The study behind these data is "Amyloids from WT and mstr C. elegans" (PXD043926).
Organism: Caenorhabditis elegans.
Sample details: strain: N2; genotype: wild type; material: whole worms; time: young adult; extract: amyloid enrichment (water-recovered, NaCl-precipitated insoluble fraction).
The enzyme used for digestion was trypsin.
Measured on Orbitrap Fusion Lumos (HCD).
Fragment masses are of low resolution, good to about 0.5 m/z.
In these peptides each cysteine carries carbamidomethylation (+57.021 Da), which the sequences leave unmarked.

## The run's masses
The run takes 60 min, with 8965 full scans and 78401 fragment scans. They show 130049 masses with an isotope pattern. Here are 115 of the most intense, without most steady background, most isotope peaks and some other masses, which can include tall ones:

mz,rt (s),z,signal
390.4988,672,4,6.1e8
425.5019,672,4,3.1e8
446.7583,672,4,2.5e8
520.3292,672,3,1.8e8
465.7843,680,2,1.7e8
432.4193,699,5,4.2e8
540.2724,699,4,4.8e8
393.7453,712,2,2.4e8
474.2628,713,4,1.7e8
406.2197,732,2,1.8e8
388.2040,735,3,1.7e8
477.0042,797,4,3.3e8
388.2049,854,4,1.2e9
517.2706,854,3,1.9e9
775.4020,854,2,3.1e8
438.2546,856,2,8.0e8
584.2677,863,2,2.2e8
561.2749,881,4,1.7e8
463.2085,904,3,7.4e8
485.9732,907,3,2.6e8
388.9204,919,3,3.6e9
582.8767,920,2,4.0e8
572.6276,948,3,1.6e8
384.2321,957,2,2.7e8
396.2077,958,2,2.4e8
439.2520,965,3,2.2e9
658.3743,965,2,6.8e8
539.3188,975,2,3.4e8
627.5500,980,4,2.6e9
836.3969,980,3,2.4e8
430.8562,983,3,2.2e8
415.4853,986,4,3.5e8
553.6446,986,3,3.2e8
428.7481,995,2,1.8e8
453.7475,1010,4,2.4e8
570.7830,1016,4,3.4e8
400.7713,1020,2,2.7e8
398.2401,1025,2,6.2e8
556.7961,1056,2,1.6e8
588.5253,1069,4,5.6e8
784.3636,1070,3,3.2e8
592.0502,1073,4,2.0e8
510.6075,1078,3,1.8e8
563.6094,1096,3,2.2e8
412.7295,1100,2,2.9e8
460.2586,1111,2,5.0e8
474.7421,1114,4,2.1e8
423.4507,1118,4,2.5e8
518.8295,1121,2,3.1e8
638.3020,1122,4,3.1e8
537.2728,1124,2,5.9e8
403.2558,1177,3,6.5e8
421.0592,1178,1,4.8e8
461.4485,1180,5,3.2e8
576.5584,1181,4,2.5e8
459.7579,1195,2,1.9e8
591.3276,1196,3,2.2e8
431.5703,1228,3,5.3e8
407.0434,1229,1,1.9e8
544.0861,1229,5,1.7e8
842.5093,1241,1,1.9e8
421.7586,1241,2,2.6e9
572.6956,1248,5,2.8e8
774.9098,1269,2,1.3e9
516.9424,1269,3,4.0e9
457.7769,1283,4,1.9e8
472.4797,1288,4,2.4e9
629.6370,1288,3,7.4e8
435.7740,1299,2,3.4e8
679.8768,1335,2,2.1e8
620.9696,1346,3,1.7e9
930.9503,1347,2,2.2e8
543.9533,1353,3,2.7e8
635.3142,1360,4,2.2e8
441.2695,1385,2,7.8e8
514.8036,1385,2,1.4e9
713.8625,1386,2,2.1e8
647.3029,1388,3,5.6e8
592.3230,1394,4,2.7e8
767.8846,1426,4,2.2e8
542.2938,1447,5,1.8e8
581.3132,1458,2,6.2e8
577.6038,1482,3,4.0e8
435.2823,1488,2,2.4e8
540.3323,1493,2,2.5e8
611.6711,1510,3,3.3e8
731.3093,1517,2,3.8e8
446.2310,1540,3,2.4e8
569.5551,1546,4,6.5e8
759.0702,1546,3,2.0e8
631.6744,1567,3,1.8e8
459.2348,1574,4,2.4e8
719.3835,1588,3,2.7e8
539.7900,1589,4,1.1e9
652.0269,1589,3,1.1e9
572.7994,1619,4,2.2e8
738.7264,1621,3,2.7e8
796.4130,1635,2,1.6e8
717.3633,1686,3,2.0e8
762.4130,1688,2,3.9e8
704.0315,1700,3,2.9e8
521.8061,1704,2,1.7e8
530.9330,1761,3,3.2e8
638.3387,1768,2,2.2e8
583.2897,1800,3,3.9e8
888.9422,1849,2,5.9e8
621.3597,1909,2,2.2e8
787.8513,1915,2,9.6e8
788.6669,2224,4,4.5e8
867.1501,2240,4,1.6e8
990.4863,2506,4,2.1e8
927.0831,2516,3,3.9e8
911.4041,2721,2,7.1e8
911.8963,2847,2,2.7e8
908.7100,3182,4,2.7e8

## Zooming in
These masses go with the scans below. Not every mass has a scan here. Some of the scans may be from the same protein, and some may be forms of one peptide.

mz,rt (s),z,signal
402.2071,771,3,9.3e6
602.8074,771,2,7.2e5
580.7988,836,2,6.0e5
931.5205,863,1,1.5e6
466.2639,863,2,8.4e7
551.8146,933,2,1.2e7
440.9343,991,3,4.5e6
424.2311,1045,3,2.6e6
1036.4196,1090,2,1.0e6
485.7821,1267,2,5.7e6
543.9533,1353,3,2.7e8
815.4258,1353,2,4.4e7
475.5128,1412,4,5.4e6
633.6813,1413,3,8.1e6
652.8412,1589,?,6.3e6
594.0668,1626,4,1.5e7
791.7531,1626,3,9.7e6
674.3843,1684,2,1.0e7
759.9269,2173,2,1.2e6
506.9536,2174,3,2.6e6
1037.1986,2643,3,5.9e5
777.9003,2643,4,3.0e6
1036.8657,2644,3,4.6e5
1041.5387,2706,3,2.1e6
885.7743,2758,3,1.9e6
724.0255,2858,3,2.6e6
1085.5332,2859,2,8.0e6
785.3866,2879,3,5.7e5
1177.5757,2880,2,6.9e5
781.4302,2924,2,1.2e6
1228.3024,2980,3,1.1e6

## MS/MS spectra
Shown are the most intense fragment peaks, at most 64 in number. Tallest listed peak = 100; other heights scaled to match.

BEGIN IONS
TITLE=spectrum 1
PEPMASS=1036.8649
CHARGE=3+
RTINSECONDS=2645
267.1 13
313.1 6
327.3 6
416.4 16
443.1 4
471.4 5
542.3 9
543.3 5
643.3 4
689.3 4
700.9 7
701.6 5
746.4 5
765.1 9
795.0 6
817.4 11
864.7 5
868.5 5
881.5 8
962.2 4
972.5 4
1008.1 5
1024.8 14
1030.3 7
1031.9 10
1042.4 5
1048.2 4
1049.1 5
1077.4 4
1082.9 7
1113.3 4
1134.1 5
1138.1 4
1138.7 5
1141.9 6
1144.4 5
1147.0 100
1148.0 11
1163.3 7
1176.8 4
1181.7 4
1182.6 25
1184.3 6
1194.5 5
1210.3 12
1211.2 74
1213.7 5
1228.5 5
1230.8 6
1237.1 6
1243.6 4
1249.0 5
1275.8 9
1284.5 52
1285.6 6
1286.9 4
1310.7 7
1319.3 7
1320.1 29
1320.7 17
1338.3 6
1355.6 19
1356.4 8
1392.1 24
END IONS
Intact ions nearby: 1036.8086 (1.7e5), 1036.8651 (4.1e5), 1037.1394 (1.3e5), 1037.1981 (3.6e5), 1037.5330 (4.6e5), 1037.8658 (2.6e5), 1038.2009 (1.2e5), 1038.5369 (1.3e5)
Likeliest peptide: SPSQAAFGAPFGSMSVADLGSLTRLEDKIR
Confidence in the match: 90%
From: Paramyosin (unc-15, P10567)
Ions assigned:
mz,ion
416.4,y3
471.4,b5
542.3,b6
689.3,b7
746.4,b8
765.1,y21³⁺
817.4,b9
1024.8,y19²⁺
1147.0,y21²⁺
1230.8,y10
1284.5,y24²⁺
1320.1,y25²⁺
1355.6,y26²⁺

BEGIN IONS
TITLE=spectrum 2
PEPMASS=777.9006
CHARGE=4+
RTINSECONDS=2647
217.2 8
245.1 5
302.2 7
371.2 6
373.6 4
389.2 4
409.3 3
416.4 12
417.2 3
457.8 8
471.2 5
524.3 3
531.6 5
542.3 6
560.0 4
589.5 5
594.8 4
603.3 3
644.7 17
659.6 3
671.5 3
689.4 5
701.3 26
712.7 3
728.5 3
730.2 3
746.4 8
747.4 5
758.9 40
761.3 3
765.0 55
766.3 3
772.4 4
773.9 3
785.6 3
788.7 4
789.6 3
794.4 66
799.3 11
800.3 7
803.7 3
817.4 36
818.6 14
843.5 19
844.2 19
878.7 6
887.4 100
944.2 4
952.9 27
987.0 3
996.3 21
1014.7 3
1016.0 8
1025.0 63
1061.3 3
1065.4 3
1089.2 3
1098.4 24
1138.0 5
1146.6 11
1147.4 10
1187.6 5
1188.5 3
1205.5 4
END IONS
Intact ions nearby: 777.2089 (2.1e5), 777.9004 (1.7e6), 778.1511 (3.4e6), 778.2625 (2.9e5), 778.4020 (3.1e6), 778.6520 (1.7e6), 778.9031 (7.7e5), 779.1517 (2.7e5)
The same neutral mass as scan 1, in a different charge state and at about the same time. The peaks in common include that scan's b6, b7, b8, b9, y3, y19²⁺, y21²⁺ and y21³⁺.
Likeliest peptide: SPSQAAFGAPFGSMSVADLGSLTRLEDKIR
Confidence in the match: 99%
From: Paramyosin (unc-15, P10567)
Ions assigned:
mz,ion
416.4,y3
417.2,y3 13C
457.8,b10²⁺
471.2,b5
524.3,b6-H2O
542.3,b6
644.7,y11²⁺
689.4,b7
701.3,y12²⁺
746.4,b8
747.4,b8 13C
765.0,y21³⁺
794.4,y14²⁺
799.3,b9-H2O
817.4,b9
818.6,b9 13C
843.5,y15²⁺
887.4,y16²⁺
952.9,y17²⁺
996.3,y18²⁺
1016.0,y19-H2O²⁺ or y19-NH3²⁺
1025.0,y19²⁺
1098.4,y20²⁺
1146.6,y21²⁺
1187.6,b13-H2O
1205.5,b13

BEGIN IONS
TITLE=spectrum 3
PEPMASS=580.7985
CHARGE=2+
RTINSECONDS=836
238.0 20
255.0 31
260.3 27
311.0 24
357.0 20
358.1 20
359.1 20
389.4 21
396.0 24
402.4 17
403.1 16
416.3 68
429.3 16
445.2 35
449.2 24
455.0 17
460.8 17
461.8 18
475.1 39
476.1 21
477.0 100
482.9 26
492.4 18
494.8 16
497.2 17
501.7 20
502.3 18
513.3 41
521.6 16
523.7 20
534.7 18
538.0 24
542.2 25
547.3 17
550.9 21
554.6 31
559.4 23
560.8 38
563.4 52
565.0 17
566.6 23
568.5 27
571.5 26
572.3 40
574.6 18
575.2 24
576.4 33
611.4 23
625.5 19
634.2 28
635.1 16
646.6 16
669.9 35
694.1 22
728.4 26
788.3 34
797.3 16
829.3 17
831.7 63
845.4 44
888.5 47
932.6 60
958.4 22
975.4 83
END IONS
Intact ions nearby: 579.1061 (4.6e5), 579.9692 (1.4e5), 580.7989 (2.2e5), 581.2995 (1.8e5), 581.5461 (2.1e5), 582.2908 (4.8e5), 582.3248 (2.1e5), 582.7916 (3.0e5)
Likeliest peptide: GQSGPSSK[Carbamyl]ELK
Confidence in the match: 75%
Not ruled out: GQSGPSSKELK[Carbamyl] [10%]
From: Protein disulfide-isomerase (pdi-3, G5ED07)
Ions assigned for the leading candidate:
mz,ion
260.3,y2
389.4,y3
416.3,y7²⁺
445.2,y8²⁺
497.2,b6-NH3
831.7,y7
888.5,y8
975.4,y9

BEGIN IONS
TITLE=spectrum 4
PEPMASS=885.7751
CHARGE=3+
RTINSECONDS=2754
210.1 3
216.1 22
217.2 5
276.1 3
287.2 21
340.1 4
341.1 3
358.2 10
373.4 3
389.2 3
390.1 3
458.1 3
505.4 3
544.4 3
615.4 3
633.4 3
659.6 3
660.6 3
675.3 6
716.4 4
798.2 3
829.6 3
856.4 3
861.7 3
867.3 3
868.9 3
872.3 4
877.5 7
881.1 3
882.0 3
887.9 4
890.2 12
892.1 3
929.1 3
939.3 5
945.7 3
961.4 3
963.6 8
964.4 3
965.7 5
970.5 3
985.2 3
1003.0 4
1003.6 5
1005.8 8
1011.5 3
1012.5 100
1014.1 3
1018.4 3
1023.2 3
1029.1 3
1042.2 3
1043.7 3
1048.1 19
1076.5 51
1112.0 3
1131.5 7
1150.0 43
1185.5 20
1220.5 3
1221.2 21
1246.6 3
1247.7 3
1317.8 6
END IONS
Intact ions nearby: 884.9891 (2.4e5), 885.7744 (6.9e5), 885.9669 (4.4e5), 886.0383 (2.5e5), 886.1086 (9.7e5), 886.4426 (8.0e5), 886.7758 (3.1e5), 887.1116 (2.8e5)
Likeliest peptide: SQAAFGAPFGSMSVADLGSLTRLEDK
Confidence in the match: 99%
From: Paramyosin (unc-15, P10567)
Ions assigned:
mz,ion
216.1,b2
287.2,b3
358.2,b4
505.4,b5
544.4,b6-H2O
633.4,b7
861.7,y16²⁺
877.5,b9
890.2,y17²⁺
963.6,y18²⁺
1012.5,y19²⁺
1076.5,b22²⁺ or y21²⁺
1150.0,y22²⁺
1185.5,y23²⁺
1317.8,y12

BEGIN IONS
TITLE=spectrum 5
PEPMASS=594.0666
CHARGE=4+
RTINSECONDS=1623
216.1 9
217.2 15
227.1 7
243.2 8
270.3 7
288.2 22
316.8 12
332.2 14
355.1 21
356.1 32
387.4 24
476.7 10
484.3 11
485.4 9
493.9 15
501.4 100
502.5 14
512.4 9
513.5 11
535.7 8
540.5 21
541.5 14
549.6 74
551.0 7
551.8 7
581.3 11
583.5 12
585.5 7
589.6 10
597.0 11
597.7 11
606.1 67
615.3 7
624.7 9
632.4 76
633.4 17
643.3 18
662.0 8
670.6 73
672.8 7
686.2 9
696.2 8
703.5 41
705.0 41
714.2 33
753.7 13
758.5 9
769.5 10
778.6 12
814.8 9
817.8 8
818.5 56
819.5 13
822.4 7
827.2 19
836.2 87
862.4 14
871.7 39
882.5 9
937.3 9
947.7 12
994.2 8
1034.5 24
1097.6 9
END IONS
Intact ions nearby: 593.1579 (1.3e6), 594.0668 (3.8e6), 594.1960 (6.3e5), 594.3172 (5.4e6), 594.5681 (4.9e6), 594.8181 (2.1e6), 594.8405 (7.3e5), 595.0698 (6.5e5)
Likeliest peptide: LRKLLEESQLESEDAMNVLR
Confidence in the match: 99%
From: Paramyosin (unc-15, P10567)
Ions assigned:
mz,ion
288.2,y2
316.8,y5²⁺
387.4,y3
484.3,y4-NH3
501.4,y4
502.5,y4 13C
549.6,b9²⁺
589.6,precursor-H2O⁴⁺
597.0,b10-H2O²⁺
606.1,b10²⁺
615.3,y5-NH3
632.4,y5
633.4,y5 13C
670.6,b11²⁺
703.5,y6
705.0,b12-H2O²⁺
714.2,b12²⁺
769.5,b13-H2O²⁺
778.6,b13²⁺
818.5,y7
819.5,y7 13C
827.2,b14-H2O²⁺
836.2,b14²⁺
871.7,b15²⁺
882.5,b7
937.3,b16²⁺
994.2,b17²⁺
1034.5,y9
1097.6,b9

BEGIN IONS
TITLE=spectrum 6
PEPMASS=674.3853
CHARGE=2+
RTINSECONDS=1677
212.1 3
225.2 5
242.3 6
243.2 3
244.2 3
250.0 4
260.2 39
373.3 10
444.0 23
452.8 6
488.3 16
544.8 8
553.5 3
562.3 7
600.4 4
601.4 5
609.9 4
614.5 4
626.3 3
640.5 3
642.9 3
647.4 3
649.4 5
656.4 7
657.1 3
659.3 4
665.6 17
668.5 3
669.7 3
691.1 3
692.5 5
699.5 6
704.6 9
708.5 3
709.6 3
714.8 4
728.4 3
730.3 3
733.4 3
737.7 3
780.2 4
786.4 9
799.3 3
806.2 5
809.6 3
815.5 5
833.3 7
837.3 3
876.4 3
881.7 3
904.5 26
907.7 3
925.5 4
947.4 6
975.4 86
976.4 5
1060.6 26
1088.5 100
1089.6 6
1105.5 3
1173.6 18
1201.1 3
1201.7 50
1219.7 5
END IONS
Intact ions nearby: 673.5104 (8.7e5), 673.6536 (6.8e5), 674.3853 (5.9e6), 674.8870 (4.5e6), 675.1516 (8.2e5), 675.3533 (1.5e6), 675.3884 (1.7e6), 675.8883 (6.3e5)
Likeliest peptide: [Acetyl]-SLYRSPSAALLK
Confidence in the match: 99%
From: Paramyosin (unc-15, P10567)
Ions assigned:
mz,ion
225.2,b2-H2O
242.3,y2-H2O
260.2,y2
373.3,y3
444.0,b8-H2O²⁺
488.3,b9²⁺
562.3,b4
609.9,y11²⁺
649.4,b5
665.6,precursor-H2O²⁺
699.5,y7
728.4,b6-H2O
786.4,y8
815.5,b7-H2O
904.5,b8
925.5,y9-NH3
975.4,b9
976.4,b9 13C
1060.6,a10
1088.5,b10
1089.6,b10 13C
1173.6,a11
1201.7,b11

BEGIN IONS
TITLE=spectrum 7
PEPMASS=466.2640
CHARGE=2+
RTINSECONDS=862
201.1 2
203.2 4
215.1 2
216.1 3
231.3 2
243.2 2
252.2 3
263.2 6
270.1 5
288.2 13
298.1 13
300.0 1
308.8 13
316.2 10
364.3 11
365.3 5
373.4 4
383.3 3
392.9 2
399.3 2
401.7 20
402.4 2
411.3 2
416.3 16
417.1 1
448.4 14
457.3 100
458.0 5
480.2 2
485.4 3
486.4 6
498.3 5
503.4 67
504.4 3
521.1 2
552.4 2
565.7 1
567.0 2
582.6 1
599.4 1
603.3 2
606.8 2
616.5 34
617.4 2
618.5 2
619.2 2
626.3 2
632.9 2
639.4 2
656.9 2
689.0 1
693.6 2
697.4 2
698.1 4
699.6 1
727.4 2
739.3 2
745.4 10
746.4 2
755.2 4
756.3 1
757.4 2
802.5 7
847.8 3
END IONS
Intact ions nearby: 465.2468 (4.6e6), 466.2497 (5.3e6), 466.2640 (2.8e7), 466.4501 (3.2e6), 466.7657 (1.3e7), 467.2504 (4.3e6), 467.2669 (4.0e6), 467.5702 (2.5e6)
Likeliest peptide: EGELSKLR
Confidence in the match: 98%
From: Paramyosin (unc-15, P10567)
Ions assigned:
mz,ion
252.2,y4²⁺
270.1,y2-H2O
288.2,y2
298.1,b3-H2O
308.8,y5²⁺
316.2,b3
364.3,y6-H2O²⁺
373.4,y6²⁺
401.7,y7²⁺
411.3,b4-H2O
416.3,y3
417.1,y3 13C
457.3,precursor-H2O²⁺
485.4,y4-H2O
486.4,y4-NH3
498.3,b5-H2O
503.4,y4
504.4,y4 13C
616.5,y5
617.4,y5 13C
745.4,y6
746.4,y6 13C
802.5,y7

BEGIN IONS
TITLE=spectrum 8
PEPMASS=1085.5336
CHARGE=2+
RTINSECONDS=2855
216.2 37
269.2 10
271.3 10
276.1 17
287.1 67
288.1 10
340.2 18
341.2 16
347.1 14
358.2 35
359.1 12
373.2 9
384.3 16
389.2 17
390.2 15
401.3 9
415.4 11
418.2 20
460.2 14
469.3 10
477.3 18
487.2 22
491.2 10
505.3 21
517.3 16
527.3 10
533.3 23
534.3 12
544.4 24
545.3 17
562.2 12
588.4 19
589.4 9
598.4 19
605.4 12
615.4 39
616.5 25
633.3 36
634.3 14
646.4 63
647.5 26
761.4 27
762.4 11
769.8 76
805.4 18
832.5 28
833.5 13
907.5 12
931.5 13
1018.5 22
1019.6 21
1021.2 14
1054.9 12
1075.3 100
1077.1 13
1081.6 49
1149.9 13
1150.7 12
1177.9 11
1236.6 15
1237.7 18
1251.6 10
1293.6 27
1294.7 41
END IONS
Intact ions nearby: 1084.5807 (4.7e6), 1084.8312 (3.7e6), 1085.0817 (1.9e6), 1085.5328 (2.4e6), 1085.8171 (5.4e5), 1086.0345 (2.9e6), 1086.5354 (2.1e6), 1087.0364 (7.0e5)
Relative to scan 4, this peptide measures about 485.25 Da lighter. Shared peaks include scan 4's b2, b3, b4, b5 and b7. Moved by the same mass, divided by the ion's charge: that scan's y12 to 832.5 (y8 here), y19²⁺ to 769.8 (y15²⁺ here).
Likeliest peptide: SQAAFGAPFGSMSVADLGSLTR
Confidence in the match: 99%
From: Paramyosin (unc-15, P10567)
Ions assigned:
mz,ion
216.2,b2
269.2,b3-H2O
276.1,y2
287.1,b3
340.2,b4-H2O
358.2,b4
359.1,b4 13C
389.2,y3
477.3,a5
487.2,b5-H2O
505.3,b5
533.3,y5
562.2,b6
605.4,a7
615.4,b7-H2O
633.3,b7
634.3,b7 13C
646.4,y6
761.4,y7
762.4,y7 13C
769.8,y15²⁺
832.5,y8
833.5,y8 13C
931.5,y9
1018.5,y10
1236.6,y12
1293.6,y13

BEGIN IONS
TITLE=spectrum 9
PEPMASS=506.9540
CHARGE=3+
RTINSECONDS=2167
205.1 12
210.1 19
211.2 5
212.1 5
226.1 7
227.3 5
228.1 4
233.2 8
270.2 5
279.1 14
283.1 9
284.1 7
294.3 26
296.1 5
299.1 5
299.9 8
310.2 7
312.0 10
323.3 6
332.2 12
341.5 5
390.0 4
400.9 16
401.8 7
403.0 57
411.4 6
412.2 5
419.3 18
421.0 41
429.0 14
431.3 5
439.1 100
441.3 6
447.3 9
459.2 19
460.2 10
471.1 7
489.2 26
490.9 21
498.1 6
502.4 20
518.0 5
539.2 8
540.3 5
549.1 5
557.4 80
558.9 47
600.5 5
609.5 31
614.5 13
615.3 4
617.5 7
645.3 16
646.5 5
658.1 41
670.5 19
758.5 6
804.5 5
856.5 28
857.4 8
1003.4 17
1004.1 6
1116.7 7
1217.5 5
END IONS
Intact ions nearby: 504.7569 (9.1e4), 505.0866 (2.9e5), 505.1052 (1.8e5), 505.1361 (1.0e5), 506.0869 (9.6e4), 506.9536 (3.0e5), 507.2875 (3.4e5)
Likeliest peptide: GFPTLFWLPKNAK
Confidence in the match: 99%
From: Protein disulfide-isomerase (pdi-3, G5ED07)
Ions assigned:
mz,ion
205.1,b2
279.1,y5²⁺
323.3,b6-H2O²⁺
332.2,y3
403.0,b4
429.0,y7²⁺
439.1,y11³⁺
502.4,y8²⁺
557.4,y5
558.9,y9²⁺
609.5,y10²⁺
645.3,b6-H2O
646.5,b6-H2O 13C
658.1,y11²⁺
670.5,y6
856.5,y7
857.4,y7 13C
1003.4,y8
1116.7,y9

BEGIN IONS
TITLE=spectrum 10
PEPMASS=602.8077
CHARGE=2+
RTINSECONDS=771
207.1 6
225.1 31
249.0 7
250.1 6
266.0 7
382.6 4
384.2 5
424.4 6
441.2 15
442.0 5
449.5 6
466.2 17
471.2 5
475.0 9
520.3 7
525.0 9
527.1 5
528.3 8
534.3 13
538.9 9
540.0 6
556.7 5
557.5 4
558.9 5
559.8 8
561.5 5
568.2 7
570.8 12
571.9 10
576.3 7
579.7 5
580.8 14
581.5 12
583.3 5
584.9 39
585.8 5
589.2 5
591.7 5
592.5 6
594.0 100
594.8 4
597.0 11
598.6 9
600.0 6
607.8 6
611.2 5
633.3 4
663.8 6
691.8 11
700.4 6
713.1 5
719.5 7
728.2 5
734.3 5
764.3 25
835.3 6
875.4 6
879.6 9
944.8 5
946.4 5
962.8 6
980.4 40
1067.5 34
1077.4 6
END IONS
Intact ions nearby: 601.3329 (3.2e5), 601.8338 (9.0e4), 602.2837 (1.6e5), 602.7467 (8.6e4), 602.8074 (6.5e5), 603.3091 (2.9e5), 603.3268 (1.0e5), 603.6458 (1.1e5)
Likeliest peptide: HSTDGLKGFSR
Confidence in the match: 99%
From: Protein disulfide-isomerase (pdi-3, G5ED07)
Ions assigned:
mz,ion
207.1,b2-H2O
225.1,b2
441.2,b4
466.2,y4
534.3,y10²⁺
576.3,y5-H2O
594.0,precursor-H2O²⁺
611.2,b6
764.3,y7
879.6,y8
980.4,y9
1067.5,y10

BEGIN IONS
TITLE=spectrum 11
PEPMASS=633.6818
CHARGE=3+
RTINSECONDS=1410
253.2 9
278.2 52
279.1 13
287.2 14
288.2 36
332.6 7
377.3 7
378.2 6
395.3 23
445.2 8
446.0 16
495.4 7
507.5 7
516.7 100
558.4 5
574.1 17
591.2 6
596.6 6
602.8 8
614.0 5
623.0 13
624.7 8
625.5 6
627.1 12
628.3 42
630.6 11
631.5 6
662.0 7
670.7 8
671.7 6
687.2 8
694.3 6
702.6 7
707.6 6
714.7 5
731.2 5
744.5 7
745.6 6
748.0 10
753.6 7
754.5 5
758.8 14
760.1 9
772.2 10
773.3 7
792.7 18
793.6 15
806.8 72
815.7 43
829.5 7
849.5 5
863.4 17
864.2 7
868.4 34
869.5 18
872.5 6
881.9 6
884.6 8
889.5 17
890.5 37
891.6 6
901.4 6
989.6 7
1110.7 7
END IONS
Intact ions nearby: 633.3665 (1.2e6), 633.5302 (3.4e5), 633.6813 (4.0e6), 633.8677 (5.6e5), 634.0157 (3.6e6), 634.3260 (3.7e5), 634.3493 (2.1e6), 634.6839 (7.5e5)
Likeliest peptide: IRLLQEDLESERELR
Confidence in the match: 99%
From: Paramyosin (unc-15, P10567)
Ions assigned:
mz,ion
253.2,b2-NH3
287.2,y4²⁺
288.2,y2
395.3,y6²⁺
516.7,y8²⁺
574.1,y9²⁺
753.6,b6
758.8,y12²⁺
806.8,b13²⁺
815.7,y13²⁺
863.4,b14²⁺
868.4,b7
869.5,b7 13C
884.6,y14-H2O²⁺
1110.7,b9

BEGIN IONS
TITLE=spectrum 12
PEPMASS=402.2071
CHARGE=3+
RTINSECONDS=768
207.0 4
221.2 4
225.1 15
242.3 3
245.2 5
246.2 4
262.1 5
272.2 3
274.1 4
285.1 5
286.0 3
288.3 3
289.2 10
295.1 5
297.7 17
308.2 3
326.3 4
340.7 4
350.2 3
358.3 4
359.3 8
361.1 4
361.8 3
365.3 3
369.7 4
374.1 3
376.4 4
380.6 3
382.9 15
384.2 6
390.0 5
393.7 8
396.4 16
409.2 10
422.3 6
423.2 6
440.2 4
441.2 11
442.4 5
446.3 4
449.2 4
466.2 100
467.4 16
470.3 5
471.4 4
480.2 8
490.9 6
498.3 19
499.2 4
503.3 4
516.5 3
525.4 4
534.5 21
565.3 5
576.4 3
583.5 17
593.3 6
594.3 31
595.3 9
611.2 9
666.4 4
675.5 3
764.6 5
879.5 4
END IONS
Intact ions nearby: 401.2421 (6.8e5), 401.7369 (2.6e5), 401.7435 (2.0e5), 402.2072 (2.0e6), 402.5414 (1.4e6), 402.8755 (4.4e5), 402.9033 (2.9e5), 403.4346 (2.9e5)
The same neutral mass as scan 10, in a different charge state and at about the same time. Recurring here: scan 10's b2, b4, b6, y4, y8 and y10²⁺.
Likeliest peptide: HSTDGLKGFSR
Confidence in the match: 99%
From: Protein disulfide-isomerase (pdi-3, G5ED07)
Ions assigned:
mz,ion
225.1,b2
262.1,y2
289.2,y5-NH3²⁺ or y5-H2O²⁺
297.7,y5²⁺
382.9,y7²⁺
396.4,precursor-H2O³⁺
409.2,y3
423.2,b4-H2O
440.2,y8²⁺
441.2,b4
449.2,y4-NH3
466.2,y4
467.4,y4 13C
498.3,b5
499.2,b5 13C
534.5,y10²⁺
593.3,b6-H2O
594.3,y5
595.3,y5 13C
611.2,b6
879.5,y8

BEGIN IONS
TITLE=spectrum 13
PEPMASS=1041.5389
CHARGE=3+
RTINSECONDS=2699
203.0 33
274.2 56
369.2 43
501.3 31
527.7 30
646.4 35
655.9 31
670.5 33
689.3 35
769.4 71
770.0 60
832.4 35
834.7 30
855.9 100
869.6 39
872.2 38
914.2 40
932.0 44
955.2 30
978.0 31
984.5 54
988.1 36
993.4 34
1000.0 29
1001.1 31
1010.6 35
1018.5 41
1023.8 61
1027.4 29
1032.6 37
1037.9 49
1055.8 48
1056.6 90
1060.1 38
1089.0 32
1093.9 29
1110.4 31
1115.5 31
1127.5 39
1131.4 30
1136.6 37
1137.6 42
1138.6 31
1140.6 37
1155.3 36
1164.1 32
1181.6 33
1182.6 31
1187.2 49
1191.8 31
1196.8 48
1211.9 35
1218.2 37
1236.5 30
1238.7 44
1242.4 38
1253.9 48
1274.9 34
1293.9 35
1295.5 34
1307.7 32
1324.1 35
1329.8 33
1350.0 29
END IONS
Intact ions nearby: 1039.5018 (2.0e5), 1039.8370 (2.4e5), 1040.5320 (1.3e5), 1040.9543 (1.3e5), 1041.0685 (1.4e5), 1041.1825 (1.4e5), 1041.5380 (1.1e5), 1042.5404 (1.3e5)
Likeliest peptide: SPSAALLKSPSQAAFGAPFGSMSVADLGSLTR picked at isotope +1
Confidence in the match: 90%
From: Paramyosin (unc-15, P10567)
Ions assigned:
mz,ion
646.4,y6
655.9,b14²⁺
1181.6,b25²⁺
1236.5,y12
1238.7,b26²⁺ or b13
1293.9,y13
1295.5,b27²⁺
1324.1,b28²⁺

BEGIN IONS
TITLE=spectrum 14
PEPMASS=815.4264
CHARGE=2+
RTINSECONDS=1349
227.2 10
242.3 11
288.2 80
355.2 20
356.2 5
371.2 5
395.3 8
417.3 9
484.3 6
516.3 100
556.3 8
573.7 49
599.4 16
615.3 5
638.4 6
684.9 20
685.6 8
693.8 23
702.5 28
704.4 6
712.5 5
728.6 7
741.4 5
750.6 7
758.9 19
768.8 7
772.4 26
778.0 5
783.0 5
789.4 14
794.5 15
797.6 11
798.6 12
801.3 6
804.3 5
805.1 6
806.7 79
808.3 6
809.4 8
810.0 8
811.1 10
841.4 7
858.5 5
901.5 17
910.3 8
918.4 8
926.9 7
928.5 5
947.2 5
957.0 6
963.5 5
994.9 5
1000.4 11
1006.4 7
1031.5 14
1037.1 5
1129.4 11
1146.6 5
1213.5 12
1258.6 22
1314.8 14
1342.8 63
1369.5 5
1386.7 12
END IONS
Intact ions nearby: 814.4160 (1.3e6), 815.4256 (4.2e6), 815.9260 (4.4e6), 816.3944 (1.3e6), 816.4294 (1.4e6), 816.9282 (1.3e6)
Compared with scan 11, this peptide measures about 269.19 Da lighter. The peaks in common include that scan's y2, y6²⁺, y8²⁺ and y12²⁺. Shifted by that mass: scan 11's b6 to 484.3 (b4 here), b7 to 599.4 (b5 here), b9 to 841.4 (b7 here).
Likeliest peptide: LLQEDLESERELR
Confidence in the match: 99%
From: Paramyosin (unc-15, P10567)
Ions assigned:
mz,ion
227.2,b2
288.2,y2
355.2,b3
356.2,b3 13C
395.3,y6²⁺
417.3,y3
484.3,b4
516.3,y8²⁺
556.3,y4-NH3
573.7,y9²⁺ or y4
599.4,b5
638.4,y10²⁺
702.5,y5
712.5,b6
758.9,y12²⁺
772.4,y6-NH3
789.4,y6
806.7,precursor-H2O²⁺
841.4,b7
901.5,y7-NH3
910.3,b8-H2O
918.4,y7
928.5,b8
1031.5,y8
1146.6,y9
1213.5,b10
1258.6,y10-NH3
1314.8,a11
1342.8,b11
1386.7,y11-NH3

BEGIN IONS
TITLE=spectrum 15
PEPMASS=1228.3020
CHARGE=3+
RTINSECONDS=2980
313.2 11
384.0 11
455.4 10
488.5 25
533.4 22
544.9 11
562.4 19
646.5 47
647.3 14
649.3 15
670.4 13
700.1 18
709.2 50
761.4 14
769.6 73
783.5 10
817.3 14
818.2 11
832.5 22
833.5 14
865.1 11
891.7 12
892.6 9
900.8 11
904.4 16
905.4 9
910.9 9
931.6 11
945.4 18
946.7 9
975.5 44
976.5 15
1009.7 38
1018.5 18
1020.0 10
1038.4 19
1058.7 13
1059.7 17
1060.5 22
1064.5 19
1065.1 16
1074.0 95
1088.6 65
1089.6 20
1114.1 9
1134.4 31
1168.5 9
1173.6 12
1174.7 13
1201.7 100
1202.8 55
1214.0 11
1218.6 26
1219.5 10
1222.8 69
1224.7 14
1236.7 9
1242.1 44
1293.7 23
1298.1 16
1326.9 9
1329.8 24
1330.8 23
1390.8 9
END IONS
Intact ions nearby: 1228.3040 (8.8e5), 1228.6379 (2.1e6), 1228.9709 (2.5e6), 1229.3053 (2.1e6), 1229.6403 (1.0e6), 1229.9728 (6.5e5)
Relative to scan 6, the neutral mass is about 2335.13 Da heavier. Shared peaks include that scan's b4, b5, b8, b9, b9²⁺, b10 and b11.
Likeliest peptide: [Acetyl]-SLYRSPSAALLKSPSQAAFGAPFGSMSVADLGSLTR
Confidence in the match: 99%
From: Paramyosin (unc-15, P10567)
Ions assigned:
mz,ion
488.5,b9²⁺
533.4,y5
544.9,b10²⁺
562.4,b4
646.5,y6
647.3,y6 13C
649.3,b5
709.2,b13²⁺
761.4,y7
769.6,y15²⁺
832.5,y8
865.1,b16²⁺
904.4,b8
905.4,b8 13C
931.6,y9
975.5,b9
976.5,b9 13C
1009.7,b19²⁺
1018.5,y10
1038.4,b20²⁺
1074.0,b21²⁺
1088.6,b10
1089.6,b10 13C
1134.4,y23²⁺
1201.7,b11
1202.8,b11 13C
1218.6,y12-H2O
1219.5,y12-H2O 13C
1236.7,y12
1293.7,y13
1298.1,y26²⁺
1329.8,b12
1330.8,b12 13C

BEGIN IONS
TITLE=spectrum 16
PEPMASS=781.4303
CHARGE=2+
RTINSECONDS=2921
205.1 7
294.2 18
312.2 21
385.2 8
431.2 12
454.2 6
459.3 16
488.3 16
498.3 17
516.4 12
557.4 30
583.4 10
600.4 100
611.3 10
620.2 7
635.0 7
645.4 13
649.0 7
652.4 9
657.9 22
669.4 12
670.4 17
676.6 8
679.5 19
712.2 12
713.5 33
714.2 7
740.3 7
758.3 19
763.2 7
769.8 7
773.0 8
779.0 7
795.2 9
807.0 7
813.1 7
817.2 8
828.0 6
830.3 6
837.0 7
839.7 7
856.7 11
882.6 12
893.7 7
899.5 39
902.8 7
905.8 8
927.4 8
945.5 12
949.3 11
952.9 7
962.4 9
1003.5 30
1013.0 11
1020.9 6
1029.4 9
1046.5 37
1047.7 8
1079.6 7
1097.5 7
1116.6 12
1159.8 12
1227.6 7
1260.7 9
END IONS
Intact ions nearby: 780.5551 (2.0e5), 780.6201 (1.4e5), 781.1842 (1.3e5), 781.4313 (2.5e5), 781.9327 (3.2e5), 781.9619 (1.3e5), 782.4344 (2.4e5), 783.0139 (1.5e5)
Compared with scan 9, this peptide measures about 43.01 Da heavier. The peaks in common include that scan's b2. Moved by the same mass: that scan's y5 to 600.4, y6 to 713.5, y7 to 899.5, y8 to 1046.5, y9 to 1159.8.
Likeliest peptide: GFPTLFWLPK[Carbamyl]NAK
Confidence in the match: 80%
Not ruled out: GFPTLFWLPKNAK[Carbamyl] [10%]
From: Protein disulfide-isomerase (pdi-3, G5ED07)
Ions assigned for the leading candidate:
mz,ion
205.1,b2
385.2,b4-H2O
488.3,a5
498.3,b5-H2O
516.4,b5
583.4,y5-NH3
600.4,y5
645.4,b6-H2O
670.4,y11-H2O²⁺
679.5,y11²⁺
713.5,y6
882.6,y7-NH3
899.5,y7
962.4,b8
1046.5,y8
1047.7,y8 13C
1159.8,y9
1260.7,y10

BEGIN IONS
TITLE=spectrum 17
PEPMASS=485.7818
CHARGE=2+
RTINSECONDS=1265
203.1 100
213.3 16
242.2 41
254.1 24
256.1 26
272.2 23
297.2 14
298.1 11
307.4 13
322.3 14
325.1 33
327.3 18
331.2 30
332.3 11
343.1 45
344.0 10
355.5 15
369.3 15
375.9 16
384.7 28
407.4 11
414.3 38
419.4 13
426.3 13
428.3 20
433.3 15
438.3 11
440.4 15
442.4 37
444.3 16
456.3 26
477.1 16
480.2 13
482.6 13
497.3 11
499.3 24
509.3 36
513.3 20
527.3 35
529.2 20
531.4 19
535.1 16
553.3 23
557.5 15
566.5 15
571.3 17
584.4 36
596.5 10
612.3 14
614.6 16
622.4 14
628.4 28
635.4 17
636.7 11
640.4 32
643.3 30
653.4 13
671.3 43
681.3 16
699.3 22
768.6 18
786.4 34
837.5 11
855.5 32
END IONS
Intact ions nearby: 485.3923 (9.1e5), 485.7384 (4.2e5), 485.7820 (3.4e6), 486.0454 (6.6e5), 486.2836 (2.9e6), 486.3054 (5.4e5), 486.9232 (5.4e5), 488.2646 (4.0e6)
Likeliest peptide: SPSAALLKSP
Confidence in the match: 99%
From: Paramyosin (unc-15, P10567)
Ions assigned:
mz,ion
203.1,y2
254.1,b3-H2O
272.2,b3
325.1,b4-H2O
331.2,y3
343.1,b4
414.3,b5
442.4,y9²⁺
444.3,y4
509.3,b6-H2O
527.3,b6
557.5,y5
628.4,y6
640.4,b7
699.3,y7
786.4,y8
855.5,b9

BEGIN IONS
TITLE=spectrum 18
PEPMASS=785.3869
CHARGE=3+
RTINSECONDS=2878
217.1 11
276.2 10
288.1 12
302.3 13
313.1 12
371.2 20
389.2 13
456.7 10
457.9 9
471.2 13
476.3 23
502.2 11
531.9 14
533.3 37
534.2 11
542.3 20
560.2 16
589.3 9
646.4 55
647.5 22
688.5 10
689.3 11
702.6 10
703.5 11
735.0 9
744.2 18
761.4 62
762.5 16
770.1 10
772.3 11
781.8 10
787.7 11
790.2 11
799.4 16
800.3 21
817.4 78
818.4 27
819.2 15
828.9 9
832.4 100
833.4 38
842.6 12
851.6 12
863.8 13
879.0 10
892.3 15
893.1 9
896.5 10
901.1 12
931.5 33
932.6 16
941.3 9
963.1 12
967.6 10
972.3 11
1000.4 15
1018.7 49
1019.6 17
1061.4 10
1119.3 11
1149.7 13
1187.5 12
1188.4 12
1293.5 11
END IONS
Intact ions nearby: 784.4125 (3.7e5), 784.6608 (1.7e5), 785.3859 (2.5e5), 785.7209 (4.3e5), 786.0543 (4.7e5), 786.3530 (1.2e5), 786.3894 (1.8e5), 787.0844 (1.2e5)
Compared with scan 8, this peptide measures about 184.09 Da heavier. Shared peaks include that scan's y3, y5, y6, y7, y8, y9, y10 and y13. Shifted by that mass: scan 8's b3 to 471.2 (b5 here), b4 to 542.3 (b6 here), b5 to 689.3 (b7 here), b7 to 817.4 (b9 here).
Likeliest peptide: SPSQAAFGAPFGSMSVADLGSLTR
Confidence in the match: 99%
From: Paramyosin (unc-15, P10567)
Ions assigned:
mz,ion
276.2,y2
389.2,y3
471.2,b5
476.3,y4
533.3,y5
534.2,y5 13C
542.3,b6
646.4,y6
689.3,b7
703.5,b15-H2O²⁺
761.4,y7
762.5,y7 13C
799.4,b9-H2O
817.4,b9
818.4,b9 13C
832.4,y8
896.5,b10-H2O
931.5,y9
932.6,y9 13C
1018.7,y10
1019.6,y10 13C
1061.4,b11
1149.7,y11
1293.5,y13

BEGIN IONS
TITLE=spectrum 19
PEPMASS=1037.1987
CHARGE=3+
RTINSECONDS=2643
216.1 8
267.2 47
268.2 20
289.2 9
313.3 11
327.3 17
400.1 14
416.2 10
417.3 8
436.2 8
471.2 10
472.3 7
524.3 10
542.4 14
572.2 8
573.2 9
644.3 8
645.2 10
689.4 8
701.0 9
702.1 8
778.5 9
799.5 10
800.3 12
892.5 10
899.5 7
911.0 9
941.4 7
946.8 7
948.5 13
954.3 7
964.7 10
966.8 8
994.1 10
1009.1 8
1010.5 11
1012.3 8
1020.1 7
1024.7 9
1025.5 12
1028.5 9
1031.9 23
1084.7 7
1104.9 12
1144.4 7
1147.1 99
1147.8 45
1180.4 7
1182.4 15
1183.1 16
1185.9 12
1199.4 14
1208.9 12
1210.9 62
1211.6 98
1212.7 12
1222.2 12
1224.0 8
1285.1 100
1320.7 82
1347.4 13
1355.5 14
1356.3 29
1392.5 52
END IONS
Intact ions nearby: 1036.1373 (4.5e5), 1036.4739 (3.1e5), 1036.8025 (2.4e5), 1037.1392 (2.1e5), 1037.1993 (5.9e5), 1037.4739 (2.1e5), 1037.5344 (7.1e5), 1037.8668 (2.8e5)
Likeliest peptide: SPSQAAFGAPFGSMSVADLGSLTRLEDKIR picked at isotope +1
Confidence in the match: 90%
From: Paramyosin (unc-15, P10567)
Ions assigned:
mz,ion
400.1,b4
416.2,y3
471.2,b5
524.3,b6-H2O
542.4,b6
572.2,y9²⁺
689.4,b7
701.0,y12²⁺
799.5,b9-H2O
800.3,b9-NH3
941.4,b28³⁺
946.8,y27³⁺
1024.7,y19²⁺
1147.1,y21²⁺
1182.4,y22²⁺
1210.9,y23²⁺
1347.4,b27²⁺
1355.5,y26²⁺

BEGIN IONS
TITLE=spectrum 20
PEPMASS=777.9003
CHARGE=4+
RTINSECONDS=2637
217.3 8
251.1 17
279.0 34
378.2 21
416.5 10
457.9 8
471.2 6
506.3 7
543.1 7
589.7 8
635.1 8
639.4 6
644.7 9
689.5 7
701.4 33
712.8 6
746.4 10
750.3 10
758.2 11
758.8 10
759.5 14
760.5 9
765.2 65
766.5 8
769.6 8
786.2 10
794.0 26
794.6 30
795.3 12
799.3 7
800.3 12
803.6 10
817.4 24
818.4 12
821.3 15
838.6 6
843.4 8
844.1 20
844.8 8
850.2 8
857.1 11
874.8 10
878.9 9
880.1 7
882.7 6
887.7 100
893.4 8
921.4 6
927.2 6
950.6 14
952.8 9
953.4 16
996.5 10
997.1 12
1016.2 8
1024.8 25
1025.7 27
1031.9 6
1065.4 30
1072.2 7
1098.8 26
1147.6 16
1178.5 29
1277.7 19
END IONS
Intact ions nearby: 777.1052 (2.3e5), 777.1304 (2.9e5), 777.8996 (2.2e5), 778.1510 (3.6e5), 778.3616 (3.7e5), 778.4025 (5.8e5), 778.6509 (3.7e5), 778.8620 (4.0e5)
The same neutral mass as scan 1, in a different charge state and at about the same time. The peaks in common include that scan's b5, b7, b8, b9, y3, y19²⁺ and y21³⁺.
Likeliest peptide: SPSQAAFGAPFGSMSVADLGSLTRLEDKIR
Confidence in the match: 90%
From: Paramyosin (unc-15, P10567)
Ions assigned:
mz,ion
416.5,y3
457.9,b10²⁺
471.2,b5
644.7,y11²⁺
689.5,b7
701.4,y12²⁺
746.4,b8
765.2,y21³⁺
794.0,y14²⁺
799.3,b9-H2O
800.3,b9-NH3
817.4,b9
818.4,b9 13C
843.4,y15²⁺
952.8,y17²⁺
996.5,y18²⁺
1024.8,y19²⁺

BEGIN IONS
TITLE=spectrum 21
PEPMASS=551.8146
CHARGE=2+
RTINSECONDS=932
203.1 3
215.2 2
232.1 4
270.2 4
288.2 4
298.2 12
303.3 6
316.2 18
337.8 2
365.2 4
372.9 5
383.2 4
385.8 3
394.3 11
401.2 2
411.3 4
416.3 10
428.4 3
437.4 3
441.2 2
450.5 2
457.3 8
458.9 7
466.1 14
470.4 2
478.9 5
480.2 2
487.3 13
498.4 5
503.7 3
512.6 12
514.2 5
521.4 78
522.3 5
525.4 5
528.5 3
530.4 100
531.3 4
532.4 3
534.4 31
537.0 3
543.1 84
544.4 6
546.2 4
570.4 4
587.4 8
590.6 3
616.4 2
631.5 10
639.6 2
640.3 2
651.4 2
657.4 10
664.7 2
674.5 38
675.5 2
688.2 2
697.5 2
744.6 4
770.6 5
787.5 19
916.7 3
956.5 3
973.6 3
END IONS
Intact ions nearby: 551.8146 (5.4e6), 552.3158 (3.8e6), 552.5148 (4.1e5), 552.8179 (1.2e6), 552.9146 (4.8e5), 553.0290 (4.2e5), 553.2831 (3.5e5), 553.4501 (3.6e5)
Against scan 7, the neutral mass is about 171.10 Da heavier. Recurring here: scan 7's b3. Moved by the same mass, divided by the ion's charge: that scan's y3 to 587.4 (y4 here), y4 to 674.5 (y5 here), y4²⁺ to 337.8 (y5²⁺ here), y5 to 787.5 (y6 here), y5²⁺ to 394.3 (y6²⁺ here).
Likeliest peptide: EGELSK[Carbamyl]LRK
Confidence in the match: 90%
From: Paramyosin (unc-15, P10567)
Ions assigned:
mz,ion
288.2,a3
298.2,b3-H2O
303.3,y2
316.2,b3
337.8,y5²⁺
394.3,y6²⁺
411.3,b4-H2O
416.3,y3
487.3,y8²⁺
543.1,precursor-H2O²⁺
570.4,y4-NH3
587.4,y4
657.4,y5-NH3
674.5,y5
675.5,y5 13C
770.6,y6-NH3
787.5,y6
916.7,y7
956.5,b8
973.6,y8

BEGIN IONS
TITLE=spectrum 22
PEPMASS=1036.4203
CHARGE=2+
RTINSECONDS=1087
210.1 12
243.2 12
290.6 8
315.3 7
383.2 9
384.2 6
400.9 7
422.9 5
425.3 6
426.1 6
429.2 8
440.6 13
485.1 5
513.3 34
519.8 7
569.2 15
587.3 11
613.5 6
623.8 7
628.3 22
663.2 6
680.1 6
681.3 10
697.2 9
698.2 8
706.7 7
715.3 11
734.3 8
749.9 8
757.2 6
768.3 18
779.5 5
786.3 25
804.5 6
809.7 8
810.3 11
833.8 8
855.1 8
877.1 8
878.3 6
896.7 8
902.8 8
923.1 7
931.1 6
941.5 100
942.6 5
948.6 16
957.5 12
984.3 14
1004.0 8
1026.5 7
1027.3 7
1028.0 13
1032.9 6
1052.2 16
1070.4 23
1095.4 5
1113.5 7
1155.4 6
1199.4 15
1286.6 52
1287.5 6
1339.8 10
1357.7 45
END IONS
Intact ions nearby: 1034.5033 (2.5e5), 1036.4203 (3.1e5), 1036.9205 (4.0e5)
Likeliest peptide: SAGGQGEQASEEPSEDHDEL
Confidence in the match: 99%
From: Endoplasmic reticulum chaperone BiP homolog (hsp-4, P20163)
Ions assigned:
mz,ion
243.2,y2-H2O
383.2,b5-H2O
513.3,y4
569.2,b7-H2O
587.3,b7
628.3,y5
697.2,b8-H2O
715.3,b8
757.2,y6
768.3,b9-H2O
786.3,b9
941.5,y8
942.6,y8 13C
948.6,y18-H2O²⁺
957.5,y18²⁺
984.3,b11-H2O or y19-H2O²⁺
1070.4,y9
1113.5,b12-H2O
1199.4,y10
1286.6,y11
1357.7,y12

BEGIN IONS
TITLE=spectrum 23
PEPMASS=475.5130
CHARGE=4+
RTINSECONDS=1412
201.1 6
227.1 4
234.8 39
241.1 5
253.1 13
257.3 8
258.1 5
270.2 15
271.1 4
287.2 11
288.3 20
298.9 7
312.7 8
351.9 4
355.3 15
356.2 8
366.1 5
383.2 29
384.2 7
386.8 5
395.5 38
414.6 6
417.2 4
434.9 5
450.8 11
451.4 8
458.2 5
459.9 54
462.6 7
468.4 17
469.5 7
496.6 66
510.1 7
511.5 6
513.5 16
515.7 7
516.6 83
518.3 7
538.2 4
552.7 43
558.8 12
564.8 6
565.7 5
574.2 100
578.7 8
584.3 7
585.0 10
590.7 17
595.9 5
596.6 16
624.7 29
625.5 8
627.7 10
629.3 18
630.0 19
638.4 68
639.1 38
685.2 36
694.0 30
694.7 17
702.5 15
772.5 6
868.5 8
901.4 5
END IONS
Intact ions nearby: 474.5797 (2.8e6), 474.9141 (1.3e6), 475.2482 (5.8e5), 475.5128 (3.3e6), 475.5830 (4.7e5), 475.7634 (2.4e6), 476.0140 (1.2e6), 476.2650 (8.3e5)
Same neutral mass as scan 11, in a different charge state and at about the same time. The peaks in common include that scan's b7, y2, y4²⁺, y6²⁺, y8²⁺ and y9²⁺.
Likeliest peptide: IRLLQEDLESERELR
Confidence in the match: 99%
From: Paramyosin (unc-15, P10567)
Ions assigned:
mz,ion
270.2,b2
287.2,y4²⁺
288.3,y2
351.9,y5²⁺
355.3,a3
383.2,b3 or y9³⁺
395.5,y6²⁺
434.9,b7²⁺
450.8,y7-H2O²⁺
459.9,y7²⁺
496.6,b4
516.6,y8²⁺
574.2,y9²⁺
638.4,y10²⁺
702.5,y5 or y11²⁺
772.5,y6-NH3
868.5,b7

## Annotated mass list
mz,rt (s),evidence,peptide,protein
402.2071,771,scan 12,HSTDGLKGFSR,pdi-3
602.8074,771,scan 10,HSTDGLKGFSR,pdi-3
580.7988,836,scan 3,GQSGPSSK[Carbamyl]ELK (site uncertain),pdi-3
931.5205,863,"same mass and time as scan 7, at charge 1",EGELSKLR,unc-15
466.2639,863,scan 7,EGELSKLR,unc-15
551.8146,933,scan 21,EGELSK[Carbamyl]LRK,unc-15
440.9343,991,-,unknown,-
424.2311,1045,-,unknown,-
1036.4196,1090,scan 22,SAGGQGEQASEEPSEDHDEL,hsp-4
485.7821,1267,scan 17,SPSAALLKSP,unc-15
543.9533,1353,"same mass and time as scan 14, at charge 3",LLQEDLESERELR,unc-15
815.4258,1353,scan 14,LLQEDLESERELR,unc-15
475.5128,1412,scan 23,IRLLQEDLESERELR,unc-15
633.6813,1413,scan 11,IRLLQEDLESERELR,unc-15
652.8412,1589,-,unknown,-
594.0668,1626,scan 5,LRKLLEESQLESEDAMNVLR,unc-15
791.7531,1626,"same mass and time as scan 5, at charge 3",LRKLLEESQLESEDAMNVLR,unc-15
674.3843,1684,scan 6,[Acetyl]-SLYRSPSAALLK,unc-15
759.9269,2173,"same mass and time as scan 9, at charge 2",GFPTLFWLPKNAK,pdi-3
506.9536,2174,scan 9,GFPTLFWLPKNAK,pdi-3
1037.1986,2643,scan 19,SPSQAAFGAPFGSMSVADLGSLTRLEDKIR picked at isotope +1,unc-15
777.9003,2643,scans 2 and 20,SPSQAAFGAPFGSMSVADLGSLTRLEDKIR,unc-15
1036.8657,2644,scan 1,SPSQAAFGAPFGSMSVADLGSLTRLEDKIR,unc-15
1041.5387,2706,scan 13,SPSAALLKSPSQAAFGAPFGSMSVADLGSLTR picked at isotope +1,unc-15
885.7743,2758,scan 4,SQAAFGAPFGSMSVADLGSLTRLEDK,unc-15
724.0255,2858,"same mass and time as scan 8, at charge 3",SQAAFGAPFGSMSVADLGSLTR,unc-15
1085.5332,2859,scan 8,SQAAFGAPFGSMSVADLGSLTR,unc-15
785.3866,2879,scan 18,SPSQAAFGAPFGSMSVADLGSLTR,unc-15
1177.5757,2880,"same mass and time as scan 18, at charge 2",SPSQAAFGAPFGSMSVADLGSLTR,unc-15
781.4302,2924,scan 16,GFPTLFWLPK[Carbamyl]NAK (site uncertain),pdi-3
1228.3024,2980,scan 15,[Acetyl]-SLYRSPSAALLKSPSQAAFGAPFGSMSVADLGSLTR,unc-15

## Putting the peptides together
- Scans 1, 2, 4, 5, 6, 7, 8, 11, 13, 14, 15, 17, 18, 19, 20, 21 and 23: 13 peptides of Paramyosin (unc-15, P10567). These scans cover residues 2-56 and 95-120 of its 872 residues.
- Scans 3, 9, 10, 12 and 16: 3 peptides of Protein disulfide-isomerase (pdi-3, G5ED07). These scans cover residues 125-135, 434-446 and 468-478 of its 488 residues.